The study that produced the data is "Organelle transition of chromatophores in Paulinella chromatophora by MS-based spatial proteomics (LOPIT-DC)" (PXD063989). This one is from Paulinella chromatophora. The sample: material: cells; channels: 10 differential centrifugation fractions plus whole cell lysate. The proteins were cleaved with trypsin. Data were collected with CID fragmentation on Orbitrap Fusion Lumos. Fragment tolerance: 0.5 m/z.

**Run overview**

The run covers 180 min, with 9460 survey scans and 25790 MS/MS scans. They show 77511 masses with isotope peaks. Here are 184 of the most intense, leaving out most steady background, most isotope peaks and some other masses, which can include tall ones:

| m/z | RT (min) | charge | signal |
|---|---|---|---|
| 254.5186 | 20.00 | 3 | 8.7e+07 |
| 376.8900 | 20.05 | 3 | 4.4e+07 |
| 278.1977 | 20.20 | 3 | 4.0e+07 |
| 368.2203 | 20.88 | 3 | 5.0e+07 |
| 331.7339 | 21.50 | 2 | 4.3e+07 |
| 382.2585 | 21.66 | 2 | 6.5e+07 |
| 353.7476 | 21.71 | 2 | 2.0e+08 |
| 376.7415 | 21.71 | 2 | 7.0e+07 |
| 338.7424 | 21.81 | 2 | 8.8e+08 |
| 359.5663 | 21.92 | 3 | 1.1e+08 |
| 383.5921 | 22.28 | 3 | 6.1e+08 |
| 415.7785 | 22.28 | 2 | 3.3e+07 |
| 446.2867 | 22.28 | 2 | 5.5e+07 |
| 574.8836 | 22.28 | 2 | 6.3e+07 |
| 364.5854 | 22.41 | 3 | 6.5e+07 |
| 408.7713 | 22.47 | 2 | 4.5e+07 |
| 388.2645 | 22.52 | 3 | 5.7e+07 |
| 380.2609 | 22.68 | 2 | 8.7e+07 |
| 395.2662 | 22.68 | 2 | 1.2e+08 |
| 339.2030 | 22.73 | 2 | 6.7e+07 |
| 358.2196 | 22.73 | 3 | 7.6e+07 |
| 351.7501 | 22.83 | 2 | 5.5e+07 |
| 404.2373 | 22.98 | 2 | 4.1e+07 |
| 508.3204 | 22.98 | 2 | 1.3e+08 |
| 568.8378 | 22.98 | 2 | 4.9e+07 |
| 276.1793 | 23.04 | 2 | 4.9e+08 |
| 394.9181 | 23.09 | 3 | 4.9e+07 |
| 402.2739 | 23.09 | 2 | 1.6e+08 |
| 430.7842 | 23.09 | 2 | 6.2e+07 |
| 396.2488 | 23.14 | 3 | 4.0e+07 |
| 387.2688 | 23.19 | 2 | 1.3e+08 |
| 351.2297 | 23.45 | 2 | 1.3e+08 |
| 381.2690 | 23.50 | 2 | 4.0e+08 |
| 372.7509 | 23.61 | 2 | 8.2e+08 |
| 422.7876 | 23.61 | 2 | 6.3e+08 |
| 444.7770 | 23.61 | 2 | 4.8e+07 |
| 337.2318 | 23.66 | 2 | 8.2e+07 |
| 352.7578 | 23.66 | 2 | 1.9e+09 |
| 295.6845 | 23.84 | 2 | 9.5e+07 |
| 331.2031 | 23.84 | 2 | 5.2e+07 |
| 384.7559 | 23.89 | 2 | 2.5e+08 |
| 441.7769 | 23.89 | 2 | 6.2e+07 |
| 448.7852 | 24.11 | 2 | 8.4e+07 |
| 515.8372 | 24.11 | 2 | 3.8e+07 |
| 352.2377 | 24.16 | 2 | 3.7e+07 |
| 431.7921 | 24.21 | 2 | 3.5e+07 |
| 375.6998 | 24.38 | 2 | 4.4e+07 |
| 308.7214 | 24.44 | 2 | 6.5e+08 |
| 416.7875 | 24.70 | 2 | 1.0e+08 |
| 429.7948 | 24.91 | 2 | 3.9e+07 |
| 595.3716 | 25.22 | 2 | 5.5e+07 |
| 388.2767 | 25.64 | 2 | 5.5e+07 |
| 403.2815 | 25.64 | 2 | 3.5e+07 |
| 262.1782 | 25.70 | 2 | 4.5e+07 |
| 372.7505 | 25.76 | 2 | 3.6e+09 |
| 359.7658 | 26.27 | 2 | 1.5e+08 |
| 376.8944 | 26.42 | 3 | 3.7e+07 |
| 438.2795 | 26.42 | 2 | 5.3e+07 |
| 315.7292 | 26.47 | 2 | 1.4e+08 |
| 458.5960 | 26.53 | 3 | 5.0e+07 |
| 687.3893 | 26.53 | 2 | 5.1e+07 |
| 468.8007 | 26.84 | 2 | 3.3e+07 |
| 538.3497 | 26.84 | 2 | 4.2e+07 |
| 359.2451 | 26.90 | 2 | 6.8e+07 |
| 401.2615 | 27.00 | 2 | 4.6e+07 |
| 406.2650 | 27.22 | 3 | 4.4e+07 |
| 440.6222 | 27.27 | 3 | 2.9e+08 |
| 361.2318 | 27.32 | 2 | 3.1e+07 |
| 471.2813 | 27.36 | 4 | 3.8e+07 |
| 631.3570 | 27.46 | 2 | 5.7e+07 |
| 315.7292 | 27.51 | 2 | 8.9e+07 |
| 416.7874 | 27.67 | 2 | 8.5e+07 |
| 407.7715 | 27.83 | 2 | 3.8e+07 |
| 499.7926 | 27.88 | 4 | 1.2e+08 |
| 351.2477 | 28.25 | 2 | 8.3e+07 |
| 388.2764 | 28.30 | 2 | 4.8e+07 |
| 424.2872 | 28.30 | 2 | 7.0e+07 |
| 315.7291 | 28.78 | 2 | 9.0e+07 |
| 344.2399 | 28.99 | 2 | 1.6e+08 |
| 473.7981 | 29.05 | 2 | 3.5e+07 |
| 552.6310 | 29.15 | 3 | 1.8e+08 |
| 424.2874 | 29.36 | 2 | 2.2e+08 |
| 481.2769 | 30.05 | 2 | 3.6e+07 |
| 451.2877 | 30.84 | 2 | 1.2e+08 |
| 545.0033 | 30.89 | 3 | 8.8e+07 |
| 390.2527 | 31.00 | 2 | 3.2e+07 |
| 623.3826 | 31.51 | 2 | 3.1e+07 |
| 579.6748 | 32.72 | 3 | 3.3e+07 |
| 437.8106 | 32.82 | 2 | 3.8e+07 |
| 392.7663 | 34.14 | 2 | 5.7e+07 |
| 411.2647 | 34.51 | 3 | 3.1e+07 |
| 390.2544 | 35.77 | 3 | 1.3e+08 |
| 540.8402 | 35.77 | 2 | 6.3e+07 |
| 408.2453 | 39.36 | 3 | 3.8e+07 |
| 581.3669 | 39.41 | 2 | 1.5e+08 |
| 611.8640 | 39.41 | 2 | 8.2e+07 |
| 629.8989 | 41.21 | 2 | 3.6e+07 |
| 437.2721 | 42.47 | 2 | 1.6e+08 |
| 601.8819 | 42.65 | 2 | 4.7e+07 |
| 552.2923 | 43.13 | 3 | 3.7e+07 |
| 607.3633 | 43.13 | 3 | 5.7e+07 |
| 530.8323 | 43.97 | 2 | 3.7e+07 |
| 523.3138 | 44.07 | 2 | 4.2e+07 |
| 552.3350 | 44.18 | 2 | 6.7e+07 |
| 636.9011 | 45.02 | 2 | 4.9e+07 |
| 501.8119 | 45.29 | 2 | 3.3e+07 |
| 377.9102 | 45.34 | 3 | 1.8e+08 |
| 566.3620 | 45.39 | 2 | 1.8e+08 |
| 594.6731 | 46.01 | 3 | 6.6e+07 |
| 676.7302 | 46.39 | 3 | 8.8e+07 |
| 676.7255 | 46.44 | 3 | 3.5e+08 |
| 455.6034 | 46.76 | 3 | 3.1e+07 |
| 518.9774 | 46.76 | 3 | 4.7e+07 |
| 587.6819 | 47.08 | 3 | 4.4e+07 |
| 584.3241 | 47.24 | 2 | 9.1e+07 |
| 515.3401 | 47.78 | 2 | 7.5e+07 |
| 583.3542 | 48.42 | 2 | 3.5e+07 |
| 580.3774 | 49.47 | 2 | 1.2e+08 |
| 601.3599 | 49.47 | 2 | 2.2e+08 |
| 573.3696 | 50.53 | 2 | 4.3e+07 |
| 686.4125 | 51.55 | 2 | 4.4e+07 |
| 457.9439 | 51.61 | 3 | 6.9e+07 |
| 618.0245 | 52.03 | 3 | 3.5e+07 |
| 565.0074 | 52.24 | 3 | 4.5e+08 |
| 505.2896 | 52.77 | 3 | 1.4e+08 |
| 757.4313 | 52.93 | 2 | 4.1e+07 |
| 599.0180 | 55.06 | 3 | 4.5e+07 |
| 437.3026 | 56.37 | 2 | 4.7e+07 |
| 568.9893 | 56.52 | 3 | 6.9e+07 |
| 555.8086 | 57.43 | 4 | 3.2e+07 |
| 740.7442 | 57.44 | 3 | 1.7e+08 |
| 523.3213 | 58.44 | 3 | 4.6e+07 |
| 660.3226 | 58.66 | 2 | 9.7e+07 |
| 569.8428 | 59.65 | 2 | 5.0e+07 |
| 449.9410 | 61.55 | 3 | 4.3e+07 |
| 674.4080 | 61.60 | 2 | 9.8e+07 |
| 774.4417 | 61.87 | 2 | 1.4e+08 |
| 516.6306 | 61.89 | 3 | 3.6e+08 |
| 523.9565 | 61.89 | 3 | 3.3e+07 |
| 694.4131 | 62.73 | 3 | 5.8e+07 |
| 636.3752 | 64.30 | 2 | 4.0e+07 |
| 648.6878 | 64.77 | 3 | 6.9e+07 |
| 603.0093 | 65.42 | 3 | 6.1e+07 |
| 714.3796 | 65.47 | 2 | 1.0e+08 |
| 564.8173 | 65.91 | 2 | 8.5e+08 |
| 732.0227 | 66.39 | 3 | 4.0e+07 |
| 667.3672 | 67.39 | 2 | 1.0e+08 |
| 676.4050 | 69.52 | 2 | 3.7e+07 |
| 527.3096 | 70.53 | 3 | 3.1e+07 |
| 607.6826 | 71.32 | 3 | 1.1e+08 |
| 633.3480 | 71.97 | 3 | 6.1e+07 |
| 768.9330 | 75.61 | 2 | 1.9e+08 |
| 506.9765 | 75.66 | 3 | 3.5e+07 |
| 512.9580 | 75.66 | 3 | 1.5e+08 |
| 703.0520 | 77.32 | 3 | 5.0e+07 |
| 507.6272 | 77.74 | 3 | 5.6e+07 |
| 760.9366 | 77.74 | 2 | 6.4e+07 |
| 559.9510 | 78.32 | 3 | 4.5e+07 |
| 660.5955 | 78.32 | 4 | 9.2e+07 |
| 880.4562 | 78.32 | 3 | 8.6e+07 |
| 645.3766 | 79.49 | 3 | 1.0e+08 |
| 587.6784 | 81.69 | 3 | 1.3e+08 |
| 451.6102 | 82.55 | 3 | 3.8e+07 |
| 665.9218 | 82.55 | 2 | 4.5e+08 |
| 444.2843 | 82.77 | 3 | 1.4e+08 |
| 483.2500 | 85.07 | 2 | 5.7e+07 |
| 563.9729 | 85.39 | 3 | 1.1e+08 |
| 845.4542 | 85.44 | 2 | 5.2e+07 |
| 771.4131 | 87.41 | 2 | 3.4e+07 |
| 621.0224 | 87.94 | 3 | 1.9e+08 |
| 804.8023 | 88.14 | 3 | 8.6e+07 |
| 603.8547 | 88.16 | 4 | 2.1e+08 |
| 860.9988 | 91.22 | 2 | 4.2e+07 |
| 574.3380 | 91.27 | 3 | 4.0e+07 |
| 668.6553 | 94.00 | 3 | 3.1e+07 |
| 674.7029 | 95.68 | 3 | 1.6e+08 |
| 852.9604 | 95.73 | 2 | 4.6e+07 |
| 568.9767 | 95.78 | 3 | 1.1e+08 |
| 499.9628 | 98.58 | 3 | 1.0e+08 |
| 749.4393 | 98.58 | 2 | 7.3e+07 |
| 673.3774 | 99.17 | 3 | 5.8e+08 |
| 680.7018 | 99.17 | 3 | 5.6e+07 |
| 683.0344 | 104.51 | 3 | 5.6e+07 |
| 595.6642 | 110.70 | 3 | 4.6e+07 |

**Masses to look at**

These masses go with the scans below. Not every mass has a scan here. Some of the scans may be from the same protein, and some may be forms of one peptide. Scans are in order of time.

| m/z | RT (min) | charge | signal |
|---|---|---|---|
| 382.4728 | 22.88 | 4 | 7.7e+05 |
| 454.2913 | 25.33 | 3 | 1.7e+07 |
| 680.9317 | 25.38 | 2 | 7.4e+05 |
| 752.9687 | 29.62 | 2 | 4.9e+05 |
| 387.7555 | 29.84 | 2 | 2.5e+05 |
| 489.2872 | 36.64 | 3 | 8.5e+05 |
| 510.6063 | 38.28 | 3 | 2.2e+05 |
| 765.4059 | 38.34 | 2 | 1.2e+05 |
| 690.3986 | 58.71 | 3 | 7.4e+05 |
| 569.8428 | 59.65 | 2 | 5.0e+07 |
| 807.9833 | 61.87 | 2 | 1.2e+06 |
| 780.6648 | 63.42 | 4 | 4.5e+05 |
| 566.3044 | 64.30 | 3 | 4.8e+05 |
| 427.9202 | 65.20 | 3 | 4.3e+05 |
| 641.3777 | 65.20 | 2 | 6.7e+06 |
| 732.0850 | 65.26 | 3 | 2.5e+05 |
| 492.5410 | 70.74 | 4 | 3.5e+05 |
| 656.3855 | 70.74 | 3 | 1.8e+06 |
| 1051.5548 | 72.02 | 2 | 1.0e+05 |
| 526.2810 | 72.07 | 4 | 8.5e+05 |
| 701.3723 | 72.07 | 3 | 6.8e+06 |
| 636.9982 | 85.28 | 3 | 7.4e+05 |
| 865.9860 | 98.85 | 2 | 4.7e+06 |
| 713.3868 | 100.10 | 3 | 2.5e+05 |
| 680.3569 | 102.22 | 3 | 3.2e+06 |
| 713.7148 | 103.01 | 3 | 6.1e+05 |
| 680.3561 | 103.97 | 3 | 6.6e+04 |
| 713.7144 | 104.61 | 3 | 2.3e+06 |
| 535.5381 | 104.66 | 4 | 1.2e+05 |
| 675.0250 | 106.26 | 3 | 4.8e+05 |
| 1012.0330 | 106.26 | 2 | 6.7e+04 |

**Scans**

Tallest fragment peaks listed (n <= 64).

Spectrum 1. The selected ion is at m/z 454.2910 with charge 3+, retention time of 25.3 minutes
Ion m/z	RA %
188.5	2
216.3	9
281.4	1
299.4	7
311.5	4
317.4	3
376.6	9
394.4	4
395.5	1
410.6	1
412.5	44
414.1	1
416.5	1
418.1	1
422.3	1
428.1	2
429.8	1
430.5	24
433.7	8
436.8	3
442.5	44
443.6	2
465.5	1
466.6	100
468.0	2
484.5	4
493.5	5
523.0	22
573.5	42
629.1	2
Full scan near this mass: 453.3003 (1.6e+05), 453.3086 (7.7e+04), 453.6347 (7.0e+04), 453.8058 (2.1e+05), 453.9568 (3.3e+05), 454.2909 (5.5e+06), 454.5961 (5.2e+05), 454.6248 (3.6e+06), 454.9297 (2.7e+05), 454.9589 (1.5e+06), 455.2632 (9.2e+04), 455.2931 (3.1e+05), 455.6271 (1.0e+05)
Top hit: NTTIPTK(+229.16)K(+229.16) (confidence 98%)
Protein: Chaperone protein DnaK (dnaK, B1X4G7, Paulinella chromatophora)
What each peak is: y1 (376.6), y4^2 (466.6), y4^3 (311.5), y5^2 (523.0), y6^2 (573.5), b2 (216.3), b3 (317.4), b4 (430.5), b7^2 (493.5), b3-H2O (299.4), b4-H2O (412.5), b7-H2O^2 (484.5), a2 (188.5)

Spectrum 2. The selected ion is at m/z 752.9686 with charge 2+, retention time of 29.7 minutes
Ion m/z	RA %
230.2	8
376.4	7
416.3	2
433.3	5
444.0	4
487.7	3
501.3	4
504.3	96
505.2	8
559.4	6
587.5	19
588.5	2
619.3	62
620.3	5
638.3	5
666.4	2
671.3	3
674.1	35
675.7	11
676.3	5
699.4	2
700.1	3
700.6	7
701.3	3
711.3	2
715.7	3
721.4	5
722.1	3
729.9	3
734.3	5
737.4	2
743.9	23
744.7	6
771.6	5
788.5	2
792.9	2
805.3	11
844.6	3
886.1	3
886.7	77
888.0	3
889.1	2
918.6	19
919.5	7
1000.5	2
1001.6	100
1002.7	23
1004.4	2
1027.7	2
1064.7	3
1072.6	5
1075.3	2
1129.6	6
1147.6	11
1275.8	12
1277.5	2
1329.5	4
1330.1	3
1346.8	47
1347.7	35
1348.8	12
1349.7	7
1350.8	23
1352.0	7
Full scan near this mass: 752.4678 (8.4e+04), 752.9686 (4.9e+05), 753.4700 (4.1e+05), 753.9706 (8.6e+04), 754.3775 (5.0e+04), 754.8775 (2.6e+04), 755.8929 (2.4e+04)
Top hit: (+229.16)-K(+229.16)LADDAGK(+229.16) (confidence 99%)
Protein: Chaperone protein DnaK (dnaK, B1X4G7, Paulinella chromatophora)
What each peak is: y1 (376.4), y2 (433.3), y3 (504.3), y4 (619.3), y5 (734.3), y6 (805.3), y7 (918.6), b1 (587.5), b2 (700.6), b3 (771.6), b4 (886.7), b5 (1001.6), b6 (1072.6), b7 (1129.6), y2-NH3 (416.3), y6-NH3 (788.5), a1 (559.4), prec-H2O^2 (743.9), y3 13C (505.2), b1 13C (588.5), y4 13C (620.3), y7 13C (919.5), b5 13C (1002.7)

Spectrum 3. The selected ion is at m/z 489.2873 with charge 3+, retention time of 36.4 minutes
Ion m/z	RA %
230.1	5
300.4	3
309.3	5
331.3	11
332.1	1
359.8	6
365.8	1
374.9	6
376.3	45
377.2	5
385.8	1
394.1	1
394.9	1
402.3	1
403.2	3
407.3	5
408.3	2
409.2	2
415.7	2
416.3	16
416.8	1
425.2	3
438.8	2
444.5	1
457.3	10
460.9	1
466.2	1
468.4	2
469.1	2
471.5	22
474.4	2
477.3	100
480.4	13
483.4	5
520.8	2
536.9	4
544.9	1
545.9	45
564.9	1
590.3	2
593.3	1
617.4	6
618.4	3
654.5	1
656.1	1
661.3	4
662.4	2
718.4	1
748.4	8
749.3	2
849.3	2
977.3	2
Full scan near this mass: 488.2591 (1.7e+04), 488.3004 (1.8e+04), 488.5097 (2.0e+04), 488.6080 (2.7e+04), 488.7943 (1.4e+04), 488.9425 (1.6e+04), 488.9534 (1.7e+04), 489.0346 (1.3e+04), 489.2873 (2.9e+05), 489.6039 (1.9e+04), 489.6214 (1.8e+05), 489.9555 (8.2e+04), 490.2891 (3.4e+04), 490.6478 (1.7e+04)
Top hit: (+229.16)-VM(+15.99)NASTQLK(+229.16) (confidence 90%)
Protein: Chaperone protein DnaK (dnaK, B1X4G7, Paulinella chromatophora)
What each peak is: y1 (376.3), y3 (617.4), y3^2 (309.3), y4^2 (359.8), y5^2 (403.2), b4 (661.3), b4^2 (331.3), b5 (748.4), b5^2 (374.9), b6^2 (425.2), b7 (977.3), b8^2 (545.9), y2-H2O (471.5), b6-H2O^2 (416.3), b7-H2O^2 (480.4), b8-H2O^2 (536.9), prec-H2O^3 (483.4), y1 13C (377.2), y3 13C (618.4), b4 13C (662.4), b5 13C (749.3)

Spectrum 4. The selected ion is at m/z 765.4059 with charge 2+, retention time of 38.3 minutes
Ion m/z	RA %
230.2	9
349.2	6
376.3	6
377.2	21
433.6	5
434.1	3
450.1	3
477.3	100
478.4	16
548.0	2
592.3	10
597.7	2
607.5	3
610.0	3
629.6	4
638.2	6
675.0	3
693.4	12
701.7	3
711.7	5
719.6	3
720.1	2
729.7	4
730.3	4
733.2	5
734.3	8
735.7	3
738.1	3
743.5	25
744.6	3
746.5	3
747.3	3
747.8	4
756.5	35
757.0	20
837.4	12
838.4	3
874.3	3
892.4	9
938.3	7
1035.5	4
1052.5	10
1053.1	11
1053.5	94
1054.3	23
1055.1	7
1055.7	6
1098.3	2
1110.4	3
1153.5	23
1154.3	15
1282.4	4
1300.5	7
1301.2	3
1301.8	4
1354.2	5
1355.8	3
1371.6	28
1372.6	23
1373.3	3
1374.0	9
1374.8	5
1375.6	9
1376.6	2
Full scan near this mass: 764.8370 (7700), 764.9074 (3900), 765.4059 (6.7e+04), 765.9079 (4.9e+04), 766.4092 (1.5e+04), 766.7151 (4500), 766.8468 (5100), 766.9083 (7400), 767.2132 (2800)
Top hit: (+229.16)-FTC(+57.02)QATDTK(+229.16) (confidence 99%)
Protein: glutamate--tRNA ligase (gltX, B1X3G5, Paulinella chromatophora)
What each peak is: y1 (376.3), y2 (477.3), y3 (592.3), y4 (693.4), y6 (892.4), y7 (1052.5), y8 (1153.5), b1 (377.2), b3 (638.2), b5 (837.4), b7 (1053.5), y5-H2O (746.5), a1 (349.2), prec-H2O^2 (756.5), b5 13C (838.4), y8 13C (1154.3)

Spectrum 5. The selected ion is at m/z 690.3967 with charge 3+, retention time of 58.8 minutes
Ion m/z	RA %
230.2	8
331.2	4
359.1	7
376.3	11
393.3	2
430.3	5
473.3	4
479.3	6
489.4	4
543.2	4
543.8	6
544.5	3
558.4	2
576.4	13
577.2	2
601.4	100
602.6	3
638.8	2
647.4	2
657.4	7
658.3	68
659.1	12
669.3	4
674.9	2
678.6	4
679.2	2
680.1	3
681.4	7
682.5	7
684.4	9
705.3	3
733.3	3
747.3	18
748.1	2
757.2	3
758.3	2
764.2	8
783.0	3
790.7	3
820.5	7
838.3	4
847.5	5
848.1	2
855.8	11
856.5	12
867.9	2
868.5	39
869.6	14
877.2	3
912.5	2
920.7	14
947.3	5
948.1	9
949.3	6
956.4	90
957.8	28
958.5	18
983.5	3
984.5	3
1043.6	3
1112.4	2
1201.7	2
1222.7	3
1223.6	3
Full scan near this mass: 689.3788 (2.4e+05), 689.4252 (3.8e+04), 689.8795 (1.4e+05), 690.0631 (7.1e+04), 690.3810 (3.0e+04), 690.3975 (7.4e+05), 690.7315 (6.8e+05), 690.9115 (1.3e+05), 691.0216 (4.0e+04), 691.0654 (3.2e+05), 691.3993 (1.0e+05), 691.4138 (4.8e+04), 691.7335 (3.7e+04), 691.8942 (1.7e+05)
Top hit: (+229.16)-EALGK(+229.16)EDYESIK(+229.16) (confidence 99%)
Protein: Chaperone protein DnaK (dnaK, B1X4G7, Paulinella chromatophora)
What each peak is: y1 (376.3), y2 (489.4), y3 (576.4), y4 (705.3), y5 (868.5), y6 (983.5), y10^2 (820.5), y11^2 (855.8), b2 (430.3), b5 (957.8), b5^2 (479.3), b6^2 (543.8), b7 (1201.7), b7^2 (601.4), b9^2 (747.3), y3-H2O (558.4), a1 (331.2), prec-H2O^3 (684.4), y3 13C (577.2), y5 13C (869.6), y6 13C (984.5)

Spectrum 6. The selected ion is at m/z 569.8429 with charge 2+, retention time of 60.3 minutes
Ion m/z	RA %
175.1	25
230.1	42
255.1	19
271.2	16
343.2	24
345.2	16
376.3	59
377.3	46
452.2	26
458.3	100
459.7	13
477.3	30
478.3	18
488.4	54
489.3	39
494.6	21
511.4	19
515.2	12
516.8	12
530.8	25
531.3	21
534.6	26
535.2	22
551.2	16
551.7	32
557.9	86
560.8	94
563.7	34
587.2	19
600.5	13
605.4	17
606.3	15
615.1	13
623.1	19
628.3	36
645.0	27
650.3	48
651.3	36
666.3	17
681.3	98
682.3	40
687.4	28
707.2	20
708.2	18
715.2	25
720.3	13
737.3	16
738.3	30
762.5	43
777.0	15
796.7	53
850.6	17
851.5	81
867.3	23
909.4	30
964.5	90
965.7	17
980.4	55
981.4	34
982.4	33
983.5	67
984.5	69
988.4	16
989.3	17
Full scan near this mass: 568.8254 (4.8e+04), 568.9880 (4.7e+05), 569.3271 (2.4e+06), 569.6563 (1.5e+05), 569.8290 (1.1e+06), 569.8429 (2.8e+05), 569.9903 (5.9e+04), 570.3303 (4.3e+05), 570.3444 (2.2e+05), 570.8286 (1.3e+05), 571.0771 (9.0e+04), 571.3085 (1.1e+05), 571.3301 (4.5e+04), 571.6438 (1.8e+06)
Top hit: (+229.16)-LDGIPAAPR (confidence 98%)
Protein: Chaperone protein DnaK (dnaK, B1X4G7, Paulinella chromatophora)
What each peak is: y1 (175.1), y5 (511.4), y7 (681.3), b2 (458.3), b3 (515.2), b4 (628.3), b7 (867.3), b8 (964.5), y2-NH3 (255.1), y3 or b1 (343.2), y8 or b6 (796.7), prec-H2O^2 (560.8), y7 13C (682.3), b8 13C (965.7)

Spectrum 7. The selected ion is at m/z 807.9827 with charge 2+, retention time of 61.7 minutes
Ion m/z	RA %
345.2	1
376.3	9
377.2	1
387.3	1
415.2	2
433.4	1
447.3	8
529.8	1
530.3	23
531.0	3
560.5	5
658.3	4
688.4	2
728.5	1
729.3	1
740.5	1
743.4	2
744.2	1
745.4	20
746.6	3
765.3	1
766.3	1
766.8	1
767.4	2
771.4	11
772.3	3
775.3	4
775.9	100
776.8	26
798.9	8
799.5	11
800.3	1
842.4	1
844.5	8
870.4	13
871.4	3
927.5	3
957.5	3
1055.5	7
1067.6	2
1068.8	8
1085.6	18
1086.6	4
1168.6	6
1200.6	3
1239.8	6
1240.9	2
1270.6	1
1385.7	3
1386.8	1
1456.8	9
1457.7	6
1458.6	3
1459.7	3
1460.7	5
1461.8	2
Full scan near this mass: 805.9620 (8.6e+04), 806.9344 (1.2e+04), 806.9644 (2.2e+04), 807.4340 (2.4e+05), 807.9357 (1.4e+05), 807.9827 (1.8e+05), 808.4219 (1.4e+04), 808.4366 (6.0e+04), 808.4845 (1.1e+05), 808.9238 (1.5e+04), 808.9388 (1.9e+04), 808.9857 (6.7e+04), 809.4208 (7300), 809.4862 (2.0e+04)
Top hit: (+229.16)-GQDQLVGQIAK(+229.16) (confidence 99%)
Protein: Chaperone protein DnaK (dnaK, B1X4G7, Paulinella chromatophora)
What each peak is: y1 (376.3), y2 (447.3), y3 (560.5), y5 (745.4), y6 (844.5), y7 (957.5), y8 (1085.6), y9 (1200.6), b2 (415.2), b3 (530.3), b4 (658.3), b5 (771.4), b6 (870.4), b7 (927.5), b8 (1055.5), b9 (1168.6), b10 (1239.8), y8-NH3 (1068.8), prec-H2O^2 (798.9), y1 13C (377.2), y5 13C (746.6), b5 13C (772.3), b6 13C (871.4), y8 13C (1086.6), b10 13C (1240.9)

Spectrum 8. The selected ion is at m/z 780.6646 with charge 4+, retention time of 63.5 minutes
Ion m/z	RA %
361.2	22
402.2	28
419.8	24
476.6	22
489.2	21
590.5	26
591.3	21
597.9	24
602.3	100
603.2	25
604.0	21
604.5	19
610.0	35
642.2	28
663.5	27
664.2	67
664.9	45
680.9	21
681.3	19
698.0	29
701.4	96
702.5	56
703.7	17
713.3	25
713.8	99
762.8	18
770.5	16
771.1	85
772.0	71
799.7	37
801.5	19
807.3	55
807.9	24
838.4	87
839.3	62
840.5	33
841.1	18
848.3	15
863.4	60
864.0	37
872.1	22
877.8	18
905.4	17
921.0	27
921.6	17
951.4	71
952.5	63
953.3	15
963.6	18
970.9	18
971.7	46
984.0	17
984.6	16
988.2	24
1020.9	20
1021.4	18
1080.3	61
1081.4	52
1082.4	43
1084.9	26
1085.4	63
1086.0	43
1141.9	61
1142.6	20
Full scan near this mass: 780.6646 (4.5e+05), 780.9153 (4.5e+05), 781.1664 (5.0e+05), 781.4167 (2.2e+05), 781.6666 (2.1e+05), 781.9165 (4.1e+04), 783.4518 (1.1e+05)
Top hit: (+229.16)-K(+229.16)SETYSTAVDGQTNVEIHVLQGER (confidence 99%)
Protein: Chaperone protein DnaK (dnaK, B1X4G7, Paulinella chromatophora)
What each peak is: y3 (361.2), y4 (489.2), y5 (602.3), y6 (701.4), y7 (838.4), y7^2 (419.8), y8 (951.4), y9 (1080.3), y10^2 (590.5), y12^2 (698.0), y15^2 (848.3), y18^2 (984.0), b3^2 (402.2), b9^2 (713.3), b10^2 (771.1), b11^2 (799.7), b12^2 (863.4), b14^2 (970.9), b15^2 (1020.9), b16^2 (1085.4), b17^2 (1141.9), b18^3 (807.3), y5 13C (603.2), y6 13C (702.5), y9 13C (1081.4)

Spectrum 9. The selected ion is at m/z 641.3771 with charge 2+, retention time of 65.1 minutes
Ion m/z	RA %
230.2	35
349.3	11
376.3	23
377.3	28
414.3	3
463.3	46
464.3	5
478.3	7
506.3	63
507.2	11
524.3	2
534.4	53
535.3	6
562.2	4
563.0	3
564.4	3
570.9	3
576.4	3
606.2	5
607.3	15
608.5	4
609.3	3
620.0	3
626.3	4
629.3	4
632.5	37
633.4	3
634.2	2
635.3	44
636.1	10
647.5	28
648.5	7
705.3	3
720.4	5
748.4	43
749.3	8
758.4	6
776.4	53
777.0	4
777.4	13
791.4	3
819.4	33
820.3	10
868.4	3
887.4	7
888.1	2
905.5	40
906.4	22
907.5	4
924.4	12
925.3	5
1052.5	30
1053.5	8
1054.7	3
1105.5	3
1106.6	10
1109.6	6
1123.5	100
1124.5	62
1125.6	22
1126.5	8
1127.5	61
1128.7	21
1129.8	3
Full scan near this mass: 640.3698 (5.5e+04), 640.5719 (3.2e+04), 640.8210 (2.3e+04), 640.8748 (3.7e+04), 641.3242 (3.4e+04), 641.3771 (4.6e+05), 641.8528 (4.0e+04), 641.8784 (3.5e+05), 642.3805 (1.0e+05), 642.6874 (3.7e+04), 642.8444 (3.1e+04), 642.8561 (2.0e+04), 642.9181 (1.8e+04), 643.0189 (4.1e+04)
Top hit: (+229.16)-FEELASK(+229.16) (confidence 99%)
Protein: Chaperone protein DnaK (dnaK, B1X4G7, Paulinella chromatophora)
What each peak is: y1 (376.3), y2 (463.3), y3 (534.4), y4 (647.5), y5 (776.4), y6 (905.5), b1 (377.3), b2 (506.3), b3 (635.3), b4 (748.4), b5 (819.4), y4-H2O (629.3), y5-H2O (758.4), a1 (349.3), a2 (478.3), a3 (607.3), a4 (720.4), prec-H2O^2 (632.5), y2 13C (464.3), b2 13C (507.2), y3 13C (535.3), y4 13C (648.5), b4 13C (749.3), b5 13C (820.3)

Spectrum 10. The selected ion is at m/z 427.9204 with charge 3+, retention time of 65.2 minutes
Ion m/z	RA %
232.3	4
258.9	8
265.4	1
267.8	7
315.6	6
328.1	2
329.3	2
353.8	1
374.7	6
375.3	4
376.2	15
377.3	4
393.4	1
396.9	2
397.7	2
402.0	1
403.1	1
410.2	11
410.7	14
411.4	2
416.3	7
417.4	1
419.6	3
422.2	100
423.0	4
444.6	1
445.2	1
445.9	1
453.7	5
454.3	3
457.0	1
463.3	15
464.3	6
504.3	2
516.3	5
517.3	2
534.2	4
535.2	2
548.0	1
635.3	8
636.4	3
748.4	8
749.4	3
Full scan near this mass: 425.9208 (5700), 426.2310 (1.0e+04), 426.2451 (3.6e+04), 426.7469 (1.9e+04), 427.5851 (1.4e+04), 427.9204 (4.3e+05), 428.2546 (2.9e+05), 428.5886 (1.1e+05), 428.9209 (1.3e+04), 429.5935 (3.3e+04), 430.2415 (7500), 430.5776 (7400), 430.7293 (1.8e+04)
The same neutral mass as scan 9, in a different charge state and at about the same time. The peaks in common include that scan's b3, b4, y1, y2 and y3.
Top hit: (+229.16)-FEELASK(+229.16) (confidence 95%)
Protein: Chaperone protein DnaK (dnaK, B1X4G7, Paulinella chromatophora)
What each peak is: y1 (376.2), y2 (463.3), y3 (534.2), y3^2 (267.8), b3 (635.3), b4 (748.4), b4^2 (374.7), b5^2 (410.2), y3-H2O (516.3), prec-H2O^3 (422.2), y2 13C (464.3), b3 13C (636.4), b4 13C (749.4)

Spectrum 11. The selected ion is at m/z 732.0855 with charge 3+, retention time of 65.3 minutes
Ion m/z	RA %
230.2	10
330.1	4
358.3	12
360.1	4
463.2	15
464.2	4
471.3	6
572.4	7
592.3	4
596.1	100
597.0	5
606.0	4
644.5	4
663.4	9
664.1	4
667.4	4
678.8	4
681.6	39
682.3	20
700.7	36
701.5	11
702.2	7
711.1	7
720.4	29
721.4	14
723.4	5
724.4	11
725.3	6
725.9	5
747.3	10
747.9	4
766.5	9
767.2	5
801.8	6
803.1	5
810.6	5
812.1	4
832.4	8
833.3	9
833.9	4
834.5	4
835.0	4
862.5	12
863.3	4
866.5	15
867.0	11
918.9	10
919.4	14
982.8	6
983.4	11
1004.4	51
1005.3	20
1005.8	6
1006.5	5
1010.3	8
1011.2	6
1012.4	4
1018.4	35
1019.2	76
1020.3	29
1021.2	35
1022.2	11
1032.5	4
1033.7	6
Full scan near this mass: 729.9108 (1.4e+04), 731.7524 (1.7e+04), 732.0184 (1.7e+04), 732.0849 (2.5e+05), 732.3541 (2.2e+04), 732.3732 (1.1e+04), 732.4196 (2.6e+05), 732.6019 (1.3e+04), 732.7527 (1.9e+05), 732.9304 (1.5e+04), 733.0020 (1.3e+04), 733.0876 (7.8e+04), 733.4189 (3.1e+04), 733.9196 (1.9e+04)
Top hit: (+229.16)-QLTEMGDK(+229.16)IGAESK(+229.16) (confidence 99%)
Protein: Chaperone protein DnaK (dnaK, B1X4G7, Paulinella chromatophora)
What each peak is: y2 (463.2), y3 (592.3), y4 (663.4), y5 (720.4), y6 (833.3), y7^2 (596.1), y9^2 (682.3), y10^2 (747.3), y11^2 (812.1), y12^2 (862.5), y13^2 (919.4), b2 (471.3), b3 (572.4), b5 (832.4), b7 (1004.4), b8^2 (681.6), b10^2 (766.5), b12^2 (866.5), a1 (330.1), b1 or y1-H2O (358.3), y2 13C (464.2), y5 13C (721.4), b7 13C (1005.3)

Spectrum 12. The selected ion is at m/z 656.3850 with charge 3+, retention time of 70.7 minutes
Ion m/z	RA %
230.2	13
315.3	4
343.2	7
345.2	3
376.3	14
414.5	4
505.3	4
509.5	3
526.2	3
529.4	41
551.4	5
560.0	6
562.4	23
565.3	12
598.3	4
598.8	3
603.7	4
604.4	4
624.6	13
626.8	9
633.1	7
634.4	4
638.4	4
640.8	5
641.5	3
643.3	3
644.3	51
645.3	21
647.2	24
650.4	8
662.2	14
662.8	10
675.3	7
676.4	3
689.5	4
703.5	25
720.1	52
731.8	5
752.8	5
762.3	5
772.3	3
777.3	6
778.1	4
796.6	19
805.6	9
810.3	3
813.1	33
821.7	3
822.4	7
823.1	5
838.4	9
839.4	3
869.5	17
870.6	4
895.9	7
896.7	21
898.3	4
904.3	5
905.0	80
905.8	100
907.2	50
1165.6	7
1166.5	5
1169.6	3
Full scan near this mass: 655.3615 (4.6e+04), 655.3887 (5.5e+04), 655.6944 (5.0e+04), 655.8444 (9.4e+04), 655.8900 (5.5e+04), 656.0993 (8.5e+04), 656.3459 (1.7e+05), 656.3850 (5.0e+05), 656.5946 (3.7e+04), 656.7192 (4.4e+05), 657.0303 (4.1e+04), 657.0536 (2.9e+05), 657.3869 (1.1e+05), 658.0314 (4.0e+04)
Top hit: (+229.16)-LADDAGK(+229.16)YLGEK(+229.16) (confidence 99%)
Protein: Chaperone protein DnaK (dnaK, B1X4G7, Paulinella chromatophora)
What each peak is: y1 (376.3), y2 (505.3), y3 (562.4), y5 (838.4), y7^2 (626.8), y8^2 (662.2), y9^2 (720.1), y11^2 (813.1), b1 (343.2), b3 (529.4), b4 (644.3), b6 (772.3), b7^2 (565.3), b8^2 (647.2), b9^2 (703.5), b10^2 (731.8), b11^2 (796.6), a1 (315.3), prec-H2O^3 (650.4), b4 13C (645.3), y5 13C (839.4)

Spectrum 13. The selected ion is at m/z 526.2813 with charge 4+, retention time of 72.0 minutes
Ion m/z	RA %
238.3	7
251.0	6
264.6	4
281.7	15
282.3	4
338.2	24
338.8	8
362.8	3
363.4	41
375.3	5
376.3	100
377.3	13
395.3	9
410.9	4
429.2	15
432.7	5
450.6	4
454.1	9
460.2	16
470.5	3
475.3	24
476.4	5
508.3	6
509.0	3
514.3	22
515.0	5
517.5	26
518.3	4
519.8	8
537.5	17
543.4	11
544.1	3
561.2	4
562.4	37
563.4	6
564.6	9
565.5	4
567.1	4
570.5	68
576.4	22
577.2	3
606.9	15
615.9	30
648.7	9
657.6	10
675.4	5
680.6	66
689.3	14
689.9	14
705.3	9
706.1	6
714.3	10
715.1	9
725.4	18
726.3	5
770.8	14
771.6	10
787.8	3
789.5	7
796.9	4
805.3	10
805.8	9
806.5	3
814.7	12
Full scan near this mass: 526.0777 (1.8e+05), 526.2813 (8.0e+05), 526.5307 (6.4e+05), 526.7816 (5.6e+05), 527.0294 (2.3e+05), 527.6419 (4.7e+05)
Top hit: (+229.16)-QAVM(+15.99)NPENTFYSVK(+229.16) (confidence 99%)
Protein: Chaperone protein DnaK (dnaK, B1X4G7, Paulinella chromatophora)
What each peak is: y1 (376.3), y2 (475.3), y3 (562.4), y3^2 (281.7), y4 (725.4), y4^2 (363.4), y9^2 (657.6), y10^2 (714.3), y11^2 (787.8), b2 (429.2), b4 (675.4), b5 (789.5), b7^2 (508.3), b9^2 (615.9), b10^2 (689.3), b11^2 (770.8), b12^2 (814.7), b9-H2O^2 (606.9), b10-H2O^2 (680.6), y1 13C (377.3), y2 13C (476.4), y3 13C (563.4), y4 13C (726.3)

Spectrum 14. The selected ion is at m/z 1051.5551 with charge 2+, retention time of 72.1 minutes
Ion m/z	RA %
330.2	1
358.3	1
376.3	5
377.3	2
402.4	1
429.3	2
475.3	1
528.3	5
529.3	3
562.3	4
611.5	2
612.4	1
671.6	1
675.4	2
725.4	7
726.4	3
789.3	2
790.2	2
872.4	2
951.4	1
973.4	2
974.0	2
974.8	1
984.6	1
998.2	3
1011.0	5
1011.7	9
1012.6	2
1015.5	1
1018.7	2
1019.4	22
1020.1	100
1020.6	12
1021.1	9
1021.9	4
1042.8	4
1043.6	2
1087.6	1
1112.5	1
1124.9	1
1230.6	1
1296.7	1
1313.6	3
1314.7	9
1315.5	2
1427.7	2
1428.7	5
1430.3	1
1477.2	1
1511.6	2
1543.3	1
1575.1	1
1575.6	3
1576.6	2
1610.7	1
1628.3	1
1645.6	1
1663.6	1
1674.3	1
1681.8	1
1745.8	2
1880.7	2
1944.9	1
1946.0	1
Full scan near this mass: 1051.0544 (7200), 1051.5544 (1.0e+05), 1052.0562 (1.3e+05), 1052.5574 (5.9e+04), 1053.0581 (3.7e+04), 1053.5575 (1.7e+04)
Same neutral mass as scan 13, at another charge and at about the same time. Shared peaks include scan 13's b2, y1, y2, y3 and y4.
Top hit: (+229.16)-QAVM(+15.99)NPENTFYSVK(+229.16) (confidence 99%)
Protein: Chaperone protein DnaK (dnaK, B1X4G7, Paulinella chromatophora)
What each peak is: y1 (376.3), y2 (475.3), y3 (562.3), y4 (725.4), y5 (872.4), y9 (1313.6), y10 (1427.7), b2 (429.3), b3 (528.3), b9 (1230.6), y4 13C (726.4)

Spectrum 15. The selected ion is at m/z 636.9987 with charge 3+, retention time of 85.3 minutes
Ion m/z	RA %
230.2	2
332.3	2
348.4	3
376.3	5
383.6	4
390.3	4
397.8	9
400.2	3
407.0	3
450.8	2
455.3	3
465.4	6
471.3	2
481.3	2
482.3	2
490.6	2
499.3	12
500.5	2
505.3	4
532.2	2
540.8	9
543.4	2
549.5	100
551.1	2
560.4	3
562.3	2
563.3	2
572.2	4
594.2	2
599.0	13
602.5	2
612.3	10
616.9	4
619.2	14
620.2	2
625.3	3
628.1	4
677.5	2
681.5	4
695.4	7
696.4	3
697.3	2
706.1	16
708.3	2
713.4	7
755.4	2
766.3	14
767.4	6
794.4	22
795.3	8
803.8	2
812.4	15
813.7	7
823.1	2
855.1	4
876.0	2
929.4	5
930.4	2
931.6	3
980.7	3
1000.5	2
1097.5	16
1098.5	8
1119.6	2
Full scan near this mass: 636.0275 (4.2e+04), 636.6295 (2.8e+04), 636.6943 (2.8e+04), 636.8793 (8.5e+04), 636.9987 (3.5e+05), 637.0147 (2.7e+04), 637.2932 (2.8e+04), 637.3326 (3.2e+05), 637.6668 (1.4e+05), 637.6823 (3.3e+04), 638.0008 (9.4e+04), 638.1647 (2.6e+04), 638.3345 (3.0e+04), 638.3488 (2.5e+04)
Top hit: VTQAVITVPAYFNDSQR (confidence 99%)
Protein: Chaperone protein DnaK (dnaK, B1X4G7, Paulinella chromatophora)
What each peak is: y3 (390.3), y4 (505.3), y5 (619.2), y6 (766.3), y6^2 (383.6), y7 (929.4), y9 (1097.5), y9^2 (549.5), y10^2 (599.0), y12^2 (706.1), y15^2 (855.1), b4 (400.2), b5 (499.3), b6 (612.3), b7 (713.4), b8 (812.4), b9^2 (455.3), b10 (980.7), b11^2 (572.2), b15^2 (803.8), b7-H2O (695.4), b8-H2O^2 (397.8), y5 13C (620.2), y6 13C (767.4), y7 13C (930.4), y9 13C (1098.5)

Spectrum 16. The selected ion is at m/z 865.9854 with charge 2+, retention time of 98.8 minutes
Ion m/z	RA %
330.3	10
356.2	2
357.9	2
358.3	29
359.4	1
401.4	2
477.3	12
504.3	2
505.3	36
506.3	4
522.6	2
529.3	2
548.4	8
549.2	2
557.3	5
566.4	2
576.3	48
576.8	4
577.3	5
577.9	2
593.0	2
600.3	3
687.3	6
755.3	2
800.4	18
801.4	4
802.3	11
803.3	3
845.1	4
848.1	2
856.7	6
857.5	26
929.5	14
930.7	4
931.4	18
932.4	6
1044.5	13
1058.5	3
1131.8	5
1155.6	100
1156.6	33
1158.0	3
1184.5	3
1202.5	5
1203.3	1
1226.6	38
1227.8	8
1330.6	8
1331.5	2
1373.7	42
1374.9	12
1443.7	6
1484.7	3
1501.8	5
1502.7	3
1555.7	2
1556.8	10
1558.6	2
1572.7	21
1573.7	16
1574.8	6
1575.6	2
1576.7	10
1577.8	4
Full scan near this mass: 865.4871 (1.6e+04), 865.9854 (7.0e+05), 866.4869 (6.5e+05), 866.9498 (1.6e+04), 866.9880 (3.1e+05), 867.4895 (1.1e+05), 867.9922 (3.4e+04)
Top hit: (+229.16)-QFAPEEISAQILR (confidence 99%)
Protein: Chaperone protein DnaK (dnaK, B1X4G7, Paulinella chromatophora)
What each peak is: y4 (529.3), y5 (600.3), y7 (800.4), y8 (929.5), y9 (1058.5), y10 (1155.6), y11 (1226.6), y12 (1373.7), b1 (358.3), b2 (505.3), b3 (576.3), b5 (802.3), b6 (931.4), b7 (1044.5), b9 (1202.5), b10 (1330.6), b11 (1443.7), b12 (1556.8), b9-H2O (1184.5), a1 (330.3), a2 (477.3), a3 (548.4), b1 13C (359.4), b2 13C (506.3), y7 13C (801.4), b5 13C (803.3), y8 13C (930.7), b6 13C (932.4), y10 13C (1156.6), y11 13C (1227.8), b10 13C (1331.5)

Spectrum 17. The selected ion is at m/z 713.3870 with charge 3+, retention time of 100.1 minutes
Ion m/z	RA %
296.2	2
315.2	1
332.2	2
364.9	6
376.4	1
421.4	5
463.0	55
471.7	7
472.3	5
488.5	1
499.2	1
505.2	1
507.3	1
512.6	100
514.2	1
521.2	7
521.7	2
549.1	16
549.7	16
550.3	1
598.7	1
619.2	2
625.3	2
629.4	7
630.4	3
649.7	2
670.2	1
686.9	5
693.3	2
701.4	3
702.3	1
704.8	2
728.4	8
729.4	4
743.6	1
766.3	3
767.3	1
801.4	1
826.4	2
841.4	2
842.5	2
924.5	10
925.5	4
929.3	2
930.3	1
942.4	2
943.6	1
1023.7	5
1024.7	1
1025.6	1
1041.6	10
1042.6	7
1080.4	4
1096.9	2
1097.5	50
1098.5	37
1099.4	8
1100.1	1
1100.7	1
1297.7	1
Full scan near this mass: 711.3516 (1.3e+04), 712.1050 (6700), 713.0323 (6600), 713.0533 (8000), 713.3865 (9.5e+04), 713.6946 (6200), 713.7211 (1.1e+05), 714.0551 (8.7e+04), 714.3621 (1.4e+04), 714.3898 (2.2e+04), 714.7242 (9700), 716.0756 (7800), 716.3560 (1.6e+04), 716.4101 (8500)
Relative to scan 15, this peptide measures about 229.16 Da heavier. Shared peaks include scan 15's y6, y9 and y9^2. Shifted by that mass, divided by the ion's charge: that scan's b4 to 629.4, b5 to 728.4, b8 to 1041.6, b11^2 to 686.9.
Top hit: (+229.16)-VTQAVITVPAYFNDSQR (confidence 99%)
Protein: Chaperone protein DnaK (dnaK, B1X4G7, Paulinella chromatophora)
What each peak is: y6 (766.3), y9 (1097.5), y9^2 (549.7), b4 (629.4), b5 (728.4), b8 (1041.6), b8^2 (521.2), b11^2 (686.9), y9-NH3 (1080.4), b7-H2O (924.5), b8-H2O (1023.7), b8-H2O^2 (512.6), b4 13C (630.4), b5 13C (729.4), y6 13C (767.3), b8-H2O 13C (1024.7), b8 13C (1042.6), y9 13C (1098.5)

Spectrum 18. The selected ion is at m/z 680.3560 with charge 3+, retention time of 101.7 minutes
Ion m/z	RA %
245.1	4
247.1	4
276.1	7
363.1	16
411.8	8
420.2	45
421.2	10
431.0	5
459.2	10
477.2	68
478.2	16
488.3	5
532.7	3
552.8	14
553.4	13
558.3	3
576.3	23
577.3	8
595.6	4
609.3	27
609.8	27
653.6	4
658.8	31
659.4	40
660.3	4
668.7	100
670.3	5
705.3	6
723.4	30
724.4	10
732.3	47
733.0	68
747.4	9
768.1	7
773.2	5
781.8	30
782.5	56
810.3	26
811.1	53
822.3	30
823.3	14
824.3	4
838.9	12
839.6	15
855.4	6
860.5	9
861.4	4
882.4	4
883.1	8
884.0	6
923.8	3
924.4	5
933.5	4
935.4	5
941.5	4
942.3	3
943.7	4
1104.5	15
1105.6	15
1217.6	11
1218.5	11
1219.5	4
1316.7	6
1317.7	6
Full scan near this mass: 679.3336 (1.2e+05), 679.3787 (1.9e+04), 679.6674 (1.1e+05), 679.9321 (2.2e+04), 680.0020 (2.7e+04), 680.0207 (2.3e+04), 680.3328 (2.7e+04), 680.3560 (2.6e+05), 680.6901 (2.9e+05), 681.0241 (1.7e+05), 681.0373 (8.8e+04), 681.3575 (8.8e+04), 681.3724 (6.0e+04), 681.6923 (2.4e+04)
Top hit: (+229.16)-LSTSEIDEIVM(+15.99)VGGSTR (confidence 99%)
Protein: Chaperone protein DnaK (dnaK, B1X4G7, Paulinella chromatophora)
What each peak is: y2 (276.1), y3 (363.1), y4 (420.2), y5 (477.2), y6 (576.3), y7 (723.4), y8 (822.3), y8^2 (411.8), y9 (935.4), y10^2 (532.7), b5 (747.4), b6 (860.5), b8 (1104.5), b8^2 (552.8), b9 (1217.6), b9^2 (609.3), b10 (1316.7), b10^2 (658.8), b11^2 (732.3), b12^2 (781.8), b13^2 (810.3), b14^2 (838.9), b15^2 (882.4), y6-H2O (558.3), y7-H2O (705.3), y5-H2O or y9-H2O^2 (459.2), y4 13C (421.2), y5 13C (478.2), y6 13C (577.3), y7 13C (724.4), y8 13C (823.3), b6 13C (861.4), b9 13C (1218.5)

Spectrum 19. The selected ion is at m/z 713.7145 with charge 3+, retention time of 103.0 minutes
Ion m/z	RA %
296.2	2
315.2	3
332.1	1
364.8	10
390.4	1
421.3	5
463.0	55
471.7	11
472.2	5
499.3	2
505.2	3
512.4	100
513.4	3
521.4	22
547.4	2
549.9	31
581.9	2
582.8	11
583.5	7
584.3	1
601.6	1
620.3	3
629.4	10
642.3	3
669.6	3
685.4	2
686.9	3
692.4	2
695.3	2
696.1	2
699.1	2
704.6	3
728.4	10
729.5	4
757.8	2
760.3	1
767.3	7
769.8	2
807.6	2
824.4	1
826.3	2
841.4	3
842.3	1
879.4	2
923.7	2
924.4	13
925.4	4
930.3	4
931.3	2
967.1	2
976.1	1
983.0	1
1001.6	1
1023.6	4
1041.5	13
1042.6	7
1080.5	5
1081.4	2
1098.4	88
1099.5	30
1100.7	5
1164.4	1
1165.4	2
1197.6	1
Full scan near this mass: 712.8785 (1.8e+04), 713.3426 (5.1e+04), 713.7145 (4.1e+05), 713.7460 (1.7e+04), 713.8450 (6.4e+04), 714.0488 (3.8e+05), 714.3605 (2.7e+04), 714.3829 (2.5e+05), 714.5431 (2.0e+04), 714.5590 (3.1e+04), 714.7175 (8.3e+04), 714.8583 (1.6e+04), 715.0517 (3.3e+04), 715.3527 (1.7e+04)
Against scan 17, this peptide measures about 0.98 Da heavier. Shared peaks include that scan's b4, b5, b8, b8^2, b11^2 and y9^2.
Top hit: (+229.16)-VTQAVITVPAYFN(+0.98)DSQR (confidence 98%)
Protein: Chaperone protein DnaK (dnaK, B1X4G7, Paulinella chromatophora)
What each peak is: y4 (505.2), y5 (620.3), y6 (767.3), y7 (930.3), y9 (1098.4), y9^2 (549.9), b4 (629.4), b5 (728.4), b5^2 (364.8), b6 (841.4), b7^2 (471.7), b8 (1041.5), b8^2 (521.4), b11^2 (686.9), y9-H2O (1080.5), b7-H2O (924.4), b8-H2O (1023.6), b8-H2O^2 (512.4), b5 13C (729.5), b6 13C (842.3), y7 13C (931.3), b8 13C (1042.6), y9 13C (1099.5)

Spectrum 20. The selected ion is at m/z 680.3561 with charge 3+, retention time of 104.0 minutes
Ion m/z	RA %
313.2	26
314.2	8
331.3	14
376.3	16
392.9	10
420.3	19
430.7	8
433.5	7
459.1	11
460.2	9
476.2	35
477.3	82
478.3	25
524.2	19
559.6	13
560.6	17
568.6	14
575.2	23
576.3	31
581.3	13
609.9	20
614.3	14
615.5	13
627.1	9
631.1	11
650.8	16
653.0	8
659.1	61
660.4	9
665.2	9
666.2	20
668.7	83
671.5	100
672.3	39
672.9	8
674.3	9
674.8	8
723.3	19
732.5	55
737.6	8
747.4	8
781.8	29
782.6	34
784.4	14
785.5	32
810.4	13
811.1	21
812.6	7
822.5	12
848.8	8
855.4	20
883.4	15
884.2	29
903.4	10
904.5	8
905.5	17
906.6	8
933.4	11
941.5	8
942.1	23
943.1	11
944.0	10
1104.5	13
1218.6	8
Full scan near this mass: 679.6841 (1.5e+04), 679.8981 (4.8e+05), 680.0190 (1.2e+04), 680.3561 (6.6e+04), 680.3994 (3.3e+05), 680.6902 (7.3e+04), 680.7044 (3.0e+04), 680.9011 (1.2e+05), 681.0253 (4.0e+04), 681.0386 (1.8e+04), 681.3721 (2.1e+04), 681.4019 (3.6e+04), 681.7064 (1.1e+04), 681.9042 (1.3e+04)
Same precursor as scan 18, but 2 min later. Shared peaks include scan 18's b11^2, b12^2, b13^2, y4, y5, y6, y7 and y8.
Top hit: (+229.16)-LSTSEIDEIVM(+15.99)VGGSTR (confidence 99%)
Protein: Chaperone protein DnaK (dnaK, B1X4G7, Paulinella chromatophora)
What each peak is: y4 (420.3), y5 (477.3), y6 (576.3), y7 (723.3), y8 (822.5), y16^2 (848.8), b5 (747.4), b8 (1104.5), b10^2 (659.1), b11^2 (732.5), b12^2 (781.8), b13^2 (810.4), b16^2 (933.4), y5 13C (478.3)

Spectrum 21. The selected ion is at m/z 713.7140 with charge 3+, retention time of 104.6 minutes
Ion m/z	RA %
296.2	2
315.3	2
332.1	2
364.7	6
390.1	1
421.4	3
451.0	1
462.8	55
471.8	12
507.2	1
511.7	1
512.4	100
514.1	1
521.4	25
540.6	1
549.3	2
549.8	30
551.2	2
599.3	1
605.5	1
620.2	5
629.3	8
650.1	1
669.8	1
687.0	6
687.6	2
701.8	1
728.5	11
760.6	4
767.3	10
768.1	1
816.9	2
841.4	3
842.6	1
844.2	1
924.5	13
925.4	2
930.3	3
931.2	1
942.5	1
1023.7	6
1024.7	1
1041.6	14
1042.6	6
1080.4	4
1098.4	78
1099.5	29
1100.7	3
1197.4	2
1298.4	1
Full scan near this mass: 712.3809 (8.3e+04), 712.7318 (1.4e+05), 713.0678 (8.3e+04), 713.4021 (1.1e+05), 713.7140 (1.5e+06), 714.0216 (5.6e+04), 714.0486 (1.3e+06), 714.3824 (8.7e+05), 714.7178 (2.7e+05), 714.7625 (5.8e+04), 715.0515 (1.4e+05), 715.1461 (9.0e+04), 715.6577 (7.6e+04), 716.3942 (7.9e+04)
The same precursor as scan 19, but 2 min later. Recurring here: that scan's b8, b8^2, b11^2, y5, y6, y7, y9 and y9^2.
Top hit: (+229.16)-VTQAVITVPAYFN(+0.98)DSQR (confidence 90%)
Protein: Chaperone protein DnaK (dnaK, B1X4G7, Paulinella chromatophora)
What each peak is: y5 (620.2), y6 (767.3), y7 (930.3), y9 (1098.4), y9^2 (549.8), b4 (629.3), b4^2 (315.3), b5 (728.5), b5^2 (364.7), b6 (841.4), b6^2 (421.4), b7^2 (471.8), b8 (1041.6), b8^2 (521.4), b11^2 (687.0), b12^2 (760.6), y9-H2O (1080.4), b7-H2O (924.5), b8-H2O (1023.7), b8-H2O^2 (512.4), b6 13C (842.6), b7-H2O 13C (925.4), y7 13C (931.2), b8-H2O 13C (1024.7), b8 13C (1042.6), y9 13C (1099.5)

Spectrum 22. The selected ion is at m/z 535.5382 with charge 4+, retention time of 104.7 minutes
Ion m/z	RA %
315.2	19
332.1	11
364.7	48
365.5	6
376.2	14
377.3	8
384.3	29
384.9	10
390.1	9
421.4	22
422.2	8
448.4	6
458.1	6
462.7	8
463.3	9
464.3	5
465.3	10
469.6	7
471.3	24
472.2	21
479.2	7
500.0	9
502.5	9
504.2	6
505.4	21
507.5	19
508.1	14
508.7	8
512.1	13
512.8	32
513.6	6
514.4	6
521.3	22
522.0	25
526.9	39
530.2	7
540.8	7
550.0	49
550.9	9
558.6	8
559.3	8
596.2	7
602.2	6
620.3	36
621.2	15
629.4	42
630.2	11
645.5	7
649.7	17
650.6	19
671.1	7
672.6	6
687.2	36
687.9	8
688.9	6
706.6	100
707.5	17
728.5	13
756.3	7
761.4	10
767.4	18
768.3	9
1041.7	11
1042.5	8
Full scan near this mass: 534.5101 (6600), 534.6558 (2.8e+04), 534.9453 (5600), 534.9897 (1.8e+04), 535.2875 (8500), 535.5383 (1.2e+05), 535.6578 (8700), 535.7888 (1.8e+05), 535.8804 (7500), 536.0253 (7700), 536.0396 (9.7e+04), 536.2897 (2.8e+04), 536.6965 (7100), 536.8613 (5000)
Same neutral mass as scan 19, in a different charge state, but 2 min later. The peaks in common include scan 19's b5^2, b8, b8^2, b11^2, y4, y5, y6 and y9^2.
Top hit: (+229.16)-VTQAVITVPAYFN(+0.98)DSQR (confidence 98%)
Protein: Chaperone protein DnaK (dnaK, B1X4G7, Paulinella chromatophora)
What each peak is: y3 (390.1), y4 (505.4), y5 (620.3), y6 (767.4), y6^2 (384.3), y9^2 (550.0), y12^2 (706.6), b4 (629.4), b5 (728.5), b5^2 (364.7), b8 (1041.7), b8^2 (521.3), b11^2 (687.2), y5-H2O (602.2), y9-H2O^2 (540.8), y5 13C (621.2), b4 13C (630.2), y6 13C (768.3)

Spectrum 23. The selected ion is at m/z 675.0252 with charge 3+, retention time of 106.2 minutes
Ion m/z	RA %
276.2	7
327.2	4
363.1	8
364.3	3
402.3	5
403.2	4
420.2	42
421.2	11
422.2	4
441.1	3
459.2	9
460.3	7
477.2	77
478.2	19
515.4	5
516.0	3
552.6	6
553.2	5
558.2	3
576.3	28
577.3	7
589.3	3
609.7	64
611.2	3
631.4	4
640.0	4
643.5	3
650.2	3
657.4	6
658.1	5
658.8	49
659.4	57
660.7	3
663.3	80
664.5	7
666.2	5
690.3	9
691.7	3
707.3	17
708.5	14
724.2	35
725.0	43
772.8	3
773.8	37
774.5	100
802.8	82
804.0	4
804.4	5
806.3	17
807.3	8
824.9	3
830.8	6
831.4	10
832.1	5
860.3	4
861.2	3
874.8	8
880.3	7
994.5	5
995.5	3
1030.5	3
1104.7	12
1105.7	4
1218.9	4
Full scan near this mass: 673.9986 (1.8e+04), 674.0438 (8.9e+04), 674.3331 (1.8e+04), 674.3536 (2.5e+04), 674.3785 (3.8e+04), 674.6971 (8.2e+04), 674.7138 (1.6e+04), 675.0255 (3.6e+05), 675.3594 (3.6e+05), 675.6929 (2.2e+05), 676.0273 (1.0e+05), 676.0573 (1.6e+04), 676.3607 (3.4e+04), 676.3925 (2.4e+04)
Compared with scan 18, the neutral mass is about 15.99 Da lighter. Shared peaks include scan 18's b8, b9^2, b10^2, y2, y3, y4, y5 and y6. Shifted by that mass, divided by the ion's charge: scan 18's b11^2 to 724.2, b12^2 to 773.8, b13^2 to 802.8, b15^2 to 874.8, y7 to 707.3.
Top hit: (+229.16)-LSTSEIDEIVMVGGSTR (confidence 99%)
Protein: Chaperone protein DnaK (dnaK, B1X4G7, Paulinella chromatophora)
What each peak is: y2 (276.2), y3 (363.1), y4 (420.2), y5 (477.2), y6 (576.3), y7 (707.3), y8 (806.3), b6 (860.3), b8 (1104.7), b9^2 (609.7), b10^2 (658.8), b11^2 (724.2), b12^2 (773.8), b13^2 (802.8), b14^2 (831.4), b15^2 (874.8), y5-H2O (459.2), y7-NH3 (690.3), y4 13C (421.2), y5 13C (478.2), y6 13C (577.3), y8 13C (807.3), b8 13C (1105.7)

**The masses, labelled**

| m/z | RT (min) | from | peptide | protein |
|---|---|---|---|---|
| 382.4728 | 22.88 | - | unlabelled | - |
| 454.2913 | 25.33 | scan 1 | NTTIPTK(+229.16)K(+229.16) | dnaK |
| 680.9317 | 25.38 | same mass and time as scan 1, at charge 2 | NTTIPTK(+229.16)K(+229.16) | dnaK |
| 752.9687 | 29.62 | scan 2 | (+229.16)-K(+229.16)LADDAGK(+229.16) | dnaK |
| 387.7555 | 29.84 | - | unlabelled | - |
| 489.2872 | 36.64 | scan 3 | (+229.16)-VM(+15.99)NASTQLK(+229.16) | dnaK |
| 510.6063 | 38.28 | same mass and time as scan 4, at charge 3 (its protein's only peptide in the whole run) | (+229.16)-FTC(+57.02)QATDTK(+229.16) | gltX (rests on one peptide) |
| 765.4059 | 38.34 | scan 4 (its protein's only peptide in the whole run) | (+229.16)-FTC(+57.02)QATDTK(+229.16) | gltX (rests on one peptide) |
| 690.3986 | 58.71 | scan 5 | (+229.16)-EALGK(+229.16)EDYESIK(+229.16) | dnaK |
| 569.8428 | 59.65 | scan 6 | (+229.16)-LDGIPAAPR | dnaK |
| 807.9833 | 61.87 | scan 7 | (+229.16)-GQDQLVGQIAK(+229.16) | dnaK |
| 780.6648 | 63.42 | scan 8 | (+229.16)-K(+229.16)SETYSTAVDGQTNVEIHVLQGER | dnaK |
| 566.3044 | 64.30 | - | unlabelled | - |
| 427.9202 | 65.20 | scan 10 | (+229.16)-FEELASK(+229.16) | dnaK |
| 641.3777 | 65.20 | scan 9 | (+229.16)-FEELASK(+229.16) | dnaK |
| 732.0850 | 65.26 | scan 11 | (+229.16)-QLTEMGDK(+229.16)IGAESK(+229.16) | dnaK |
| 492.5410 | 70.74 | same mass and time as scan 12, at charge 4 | (+229.16)-LADDAGK(+229.16)YLGEK(+229.16) | dnaK |
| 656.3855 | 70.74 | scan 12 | (+229.16)-LADDAGK(+229.16)YLGEK(+229.16) | dnaK |
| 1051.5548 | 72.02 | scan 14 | (+229.16)-QAVM(+15.99)NPENTFYSVK(+229.16) | dnaK |
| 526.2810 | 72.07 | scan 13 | (+229.16)-QAVM(+15.99)NPENTFYSVK(+229.16) | dnaK |
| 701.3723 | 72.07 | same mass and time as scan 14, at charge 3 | (+229.16)-QAVM(+15.99)NPENTFYSVK(+229.16) | dnaK |
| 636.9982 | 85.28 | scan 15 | VTQAVITVPAYFNDSQR | dnaK |
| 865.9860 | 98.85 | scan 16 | (+229.16)-QFAPEEISAQILR | dnaK |
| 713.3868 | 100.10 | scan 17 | (+229.16)-VTQAVITVPAYFNDSQR | dnaK |
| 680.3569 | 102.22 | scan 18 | (+229.16)-LSTSEIDEIVM(+15.99)VGGSTR | dnaK |
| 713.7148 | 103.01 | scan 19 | (+229.16)-VTQAVITVPAYFN(+0.98)DSQR | dnaK |
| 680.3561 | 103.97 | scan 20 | (+229.16)-LSTSEIDEIVM(+15.99)VGGSTR | dnaK |
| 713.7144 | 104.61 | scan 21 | (+229.16)-VTQAVITVPAYFN(+0.98)DSQR | dnaK |
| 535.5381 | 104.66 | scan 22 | (+229.16)-VTQAVITVPAYFN(+0.98)DSQR | dnaK |
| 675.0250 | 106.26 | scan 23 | (+229.16)-LSTSEIDEIVMVGGSTR | dnaK |
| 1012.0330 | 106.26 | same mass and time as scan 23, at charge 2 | (+229.16)-LSTSEIDEIVMVGGSTR | dnaK |

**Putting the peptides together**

- Scans 1, 2, 3, 5, 6, 7, 8, 9, 10, 11, 12, 13, 14, 15, 16, 17, 18, 19, 20, 21, 22 and 23: 14 peptides of Chaperone protein DnaK (dnaK, B1X4G7, Paulinella chromatophora). These scans cover residues 45-55, 57-70, 108-150, 299-305, 323-339, 409-439, 453-461, 543-556 and 559-579 of its 629 residues.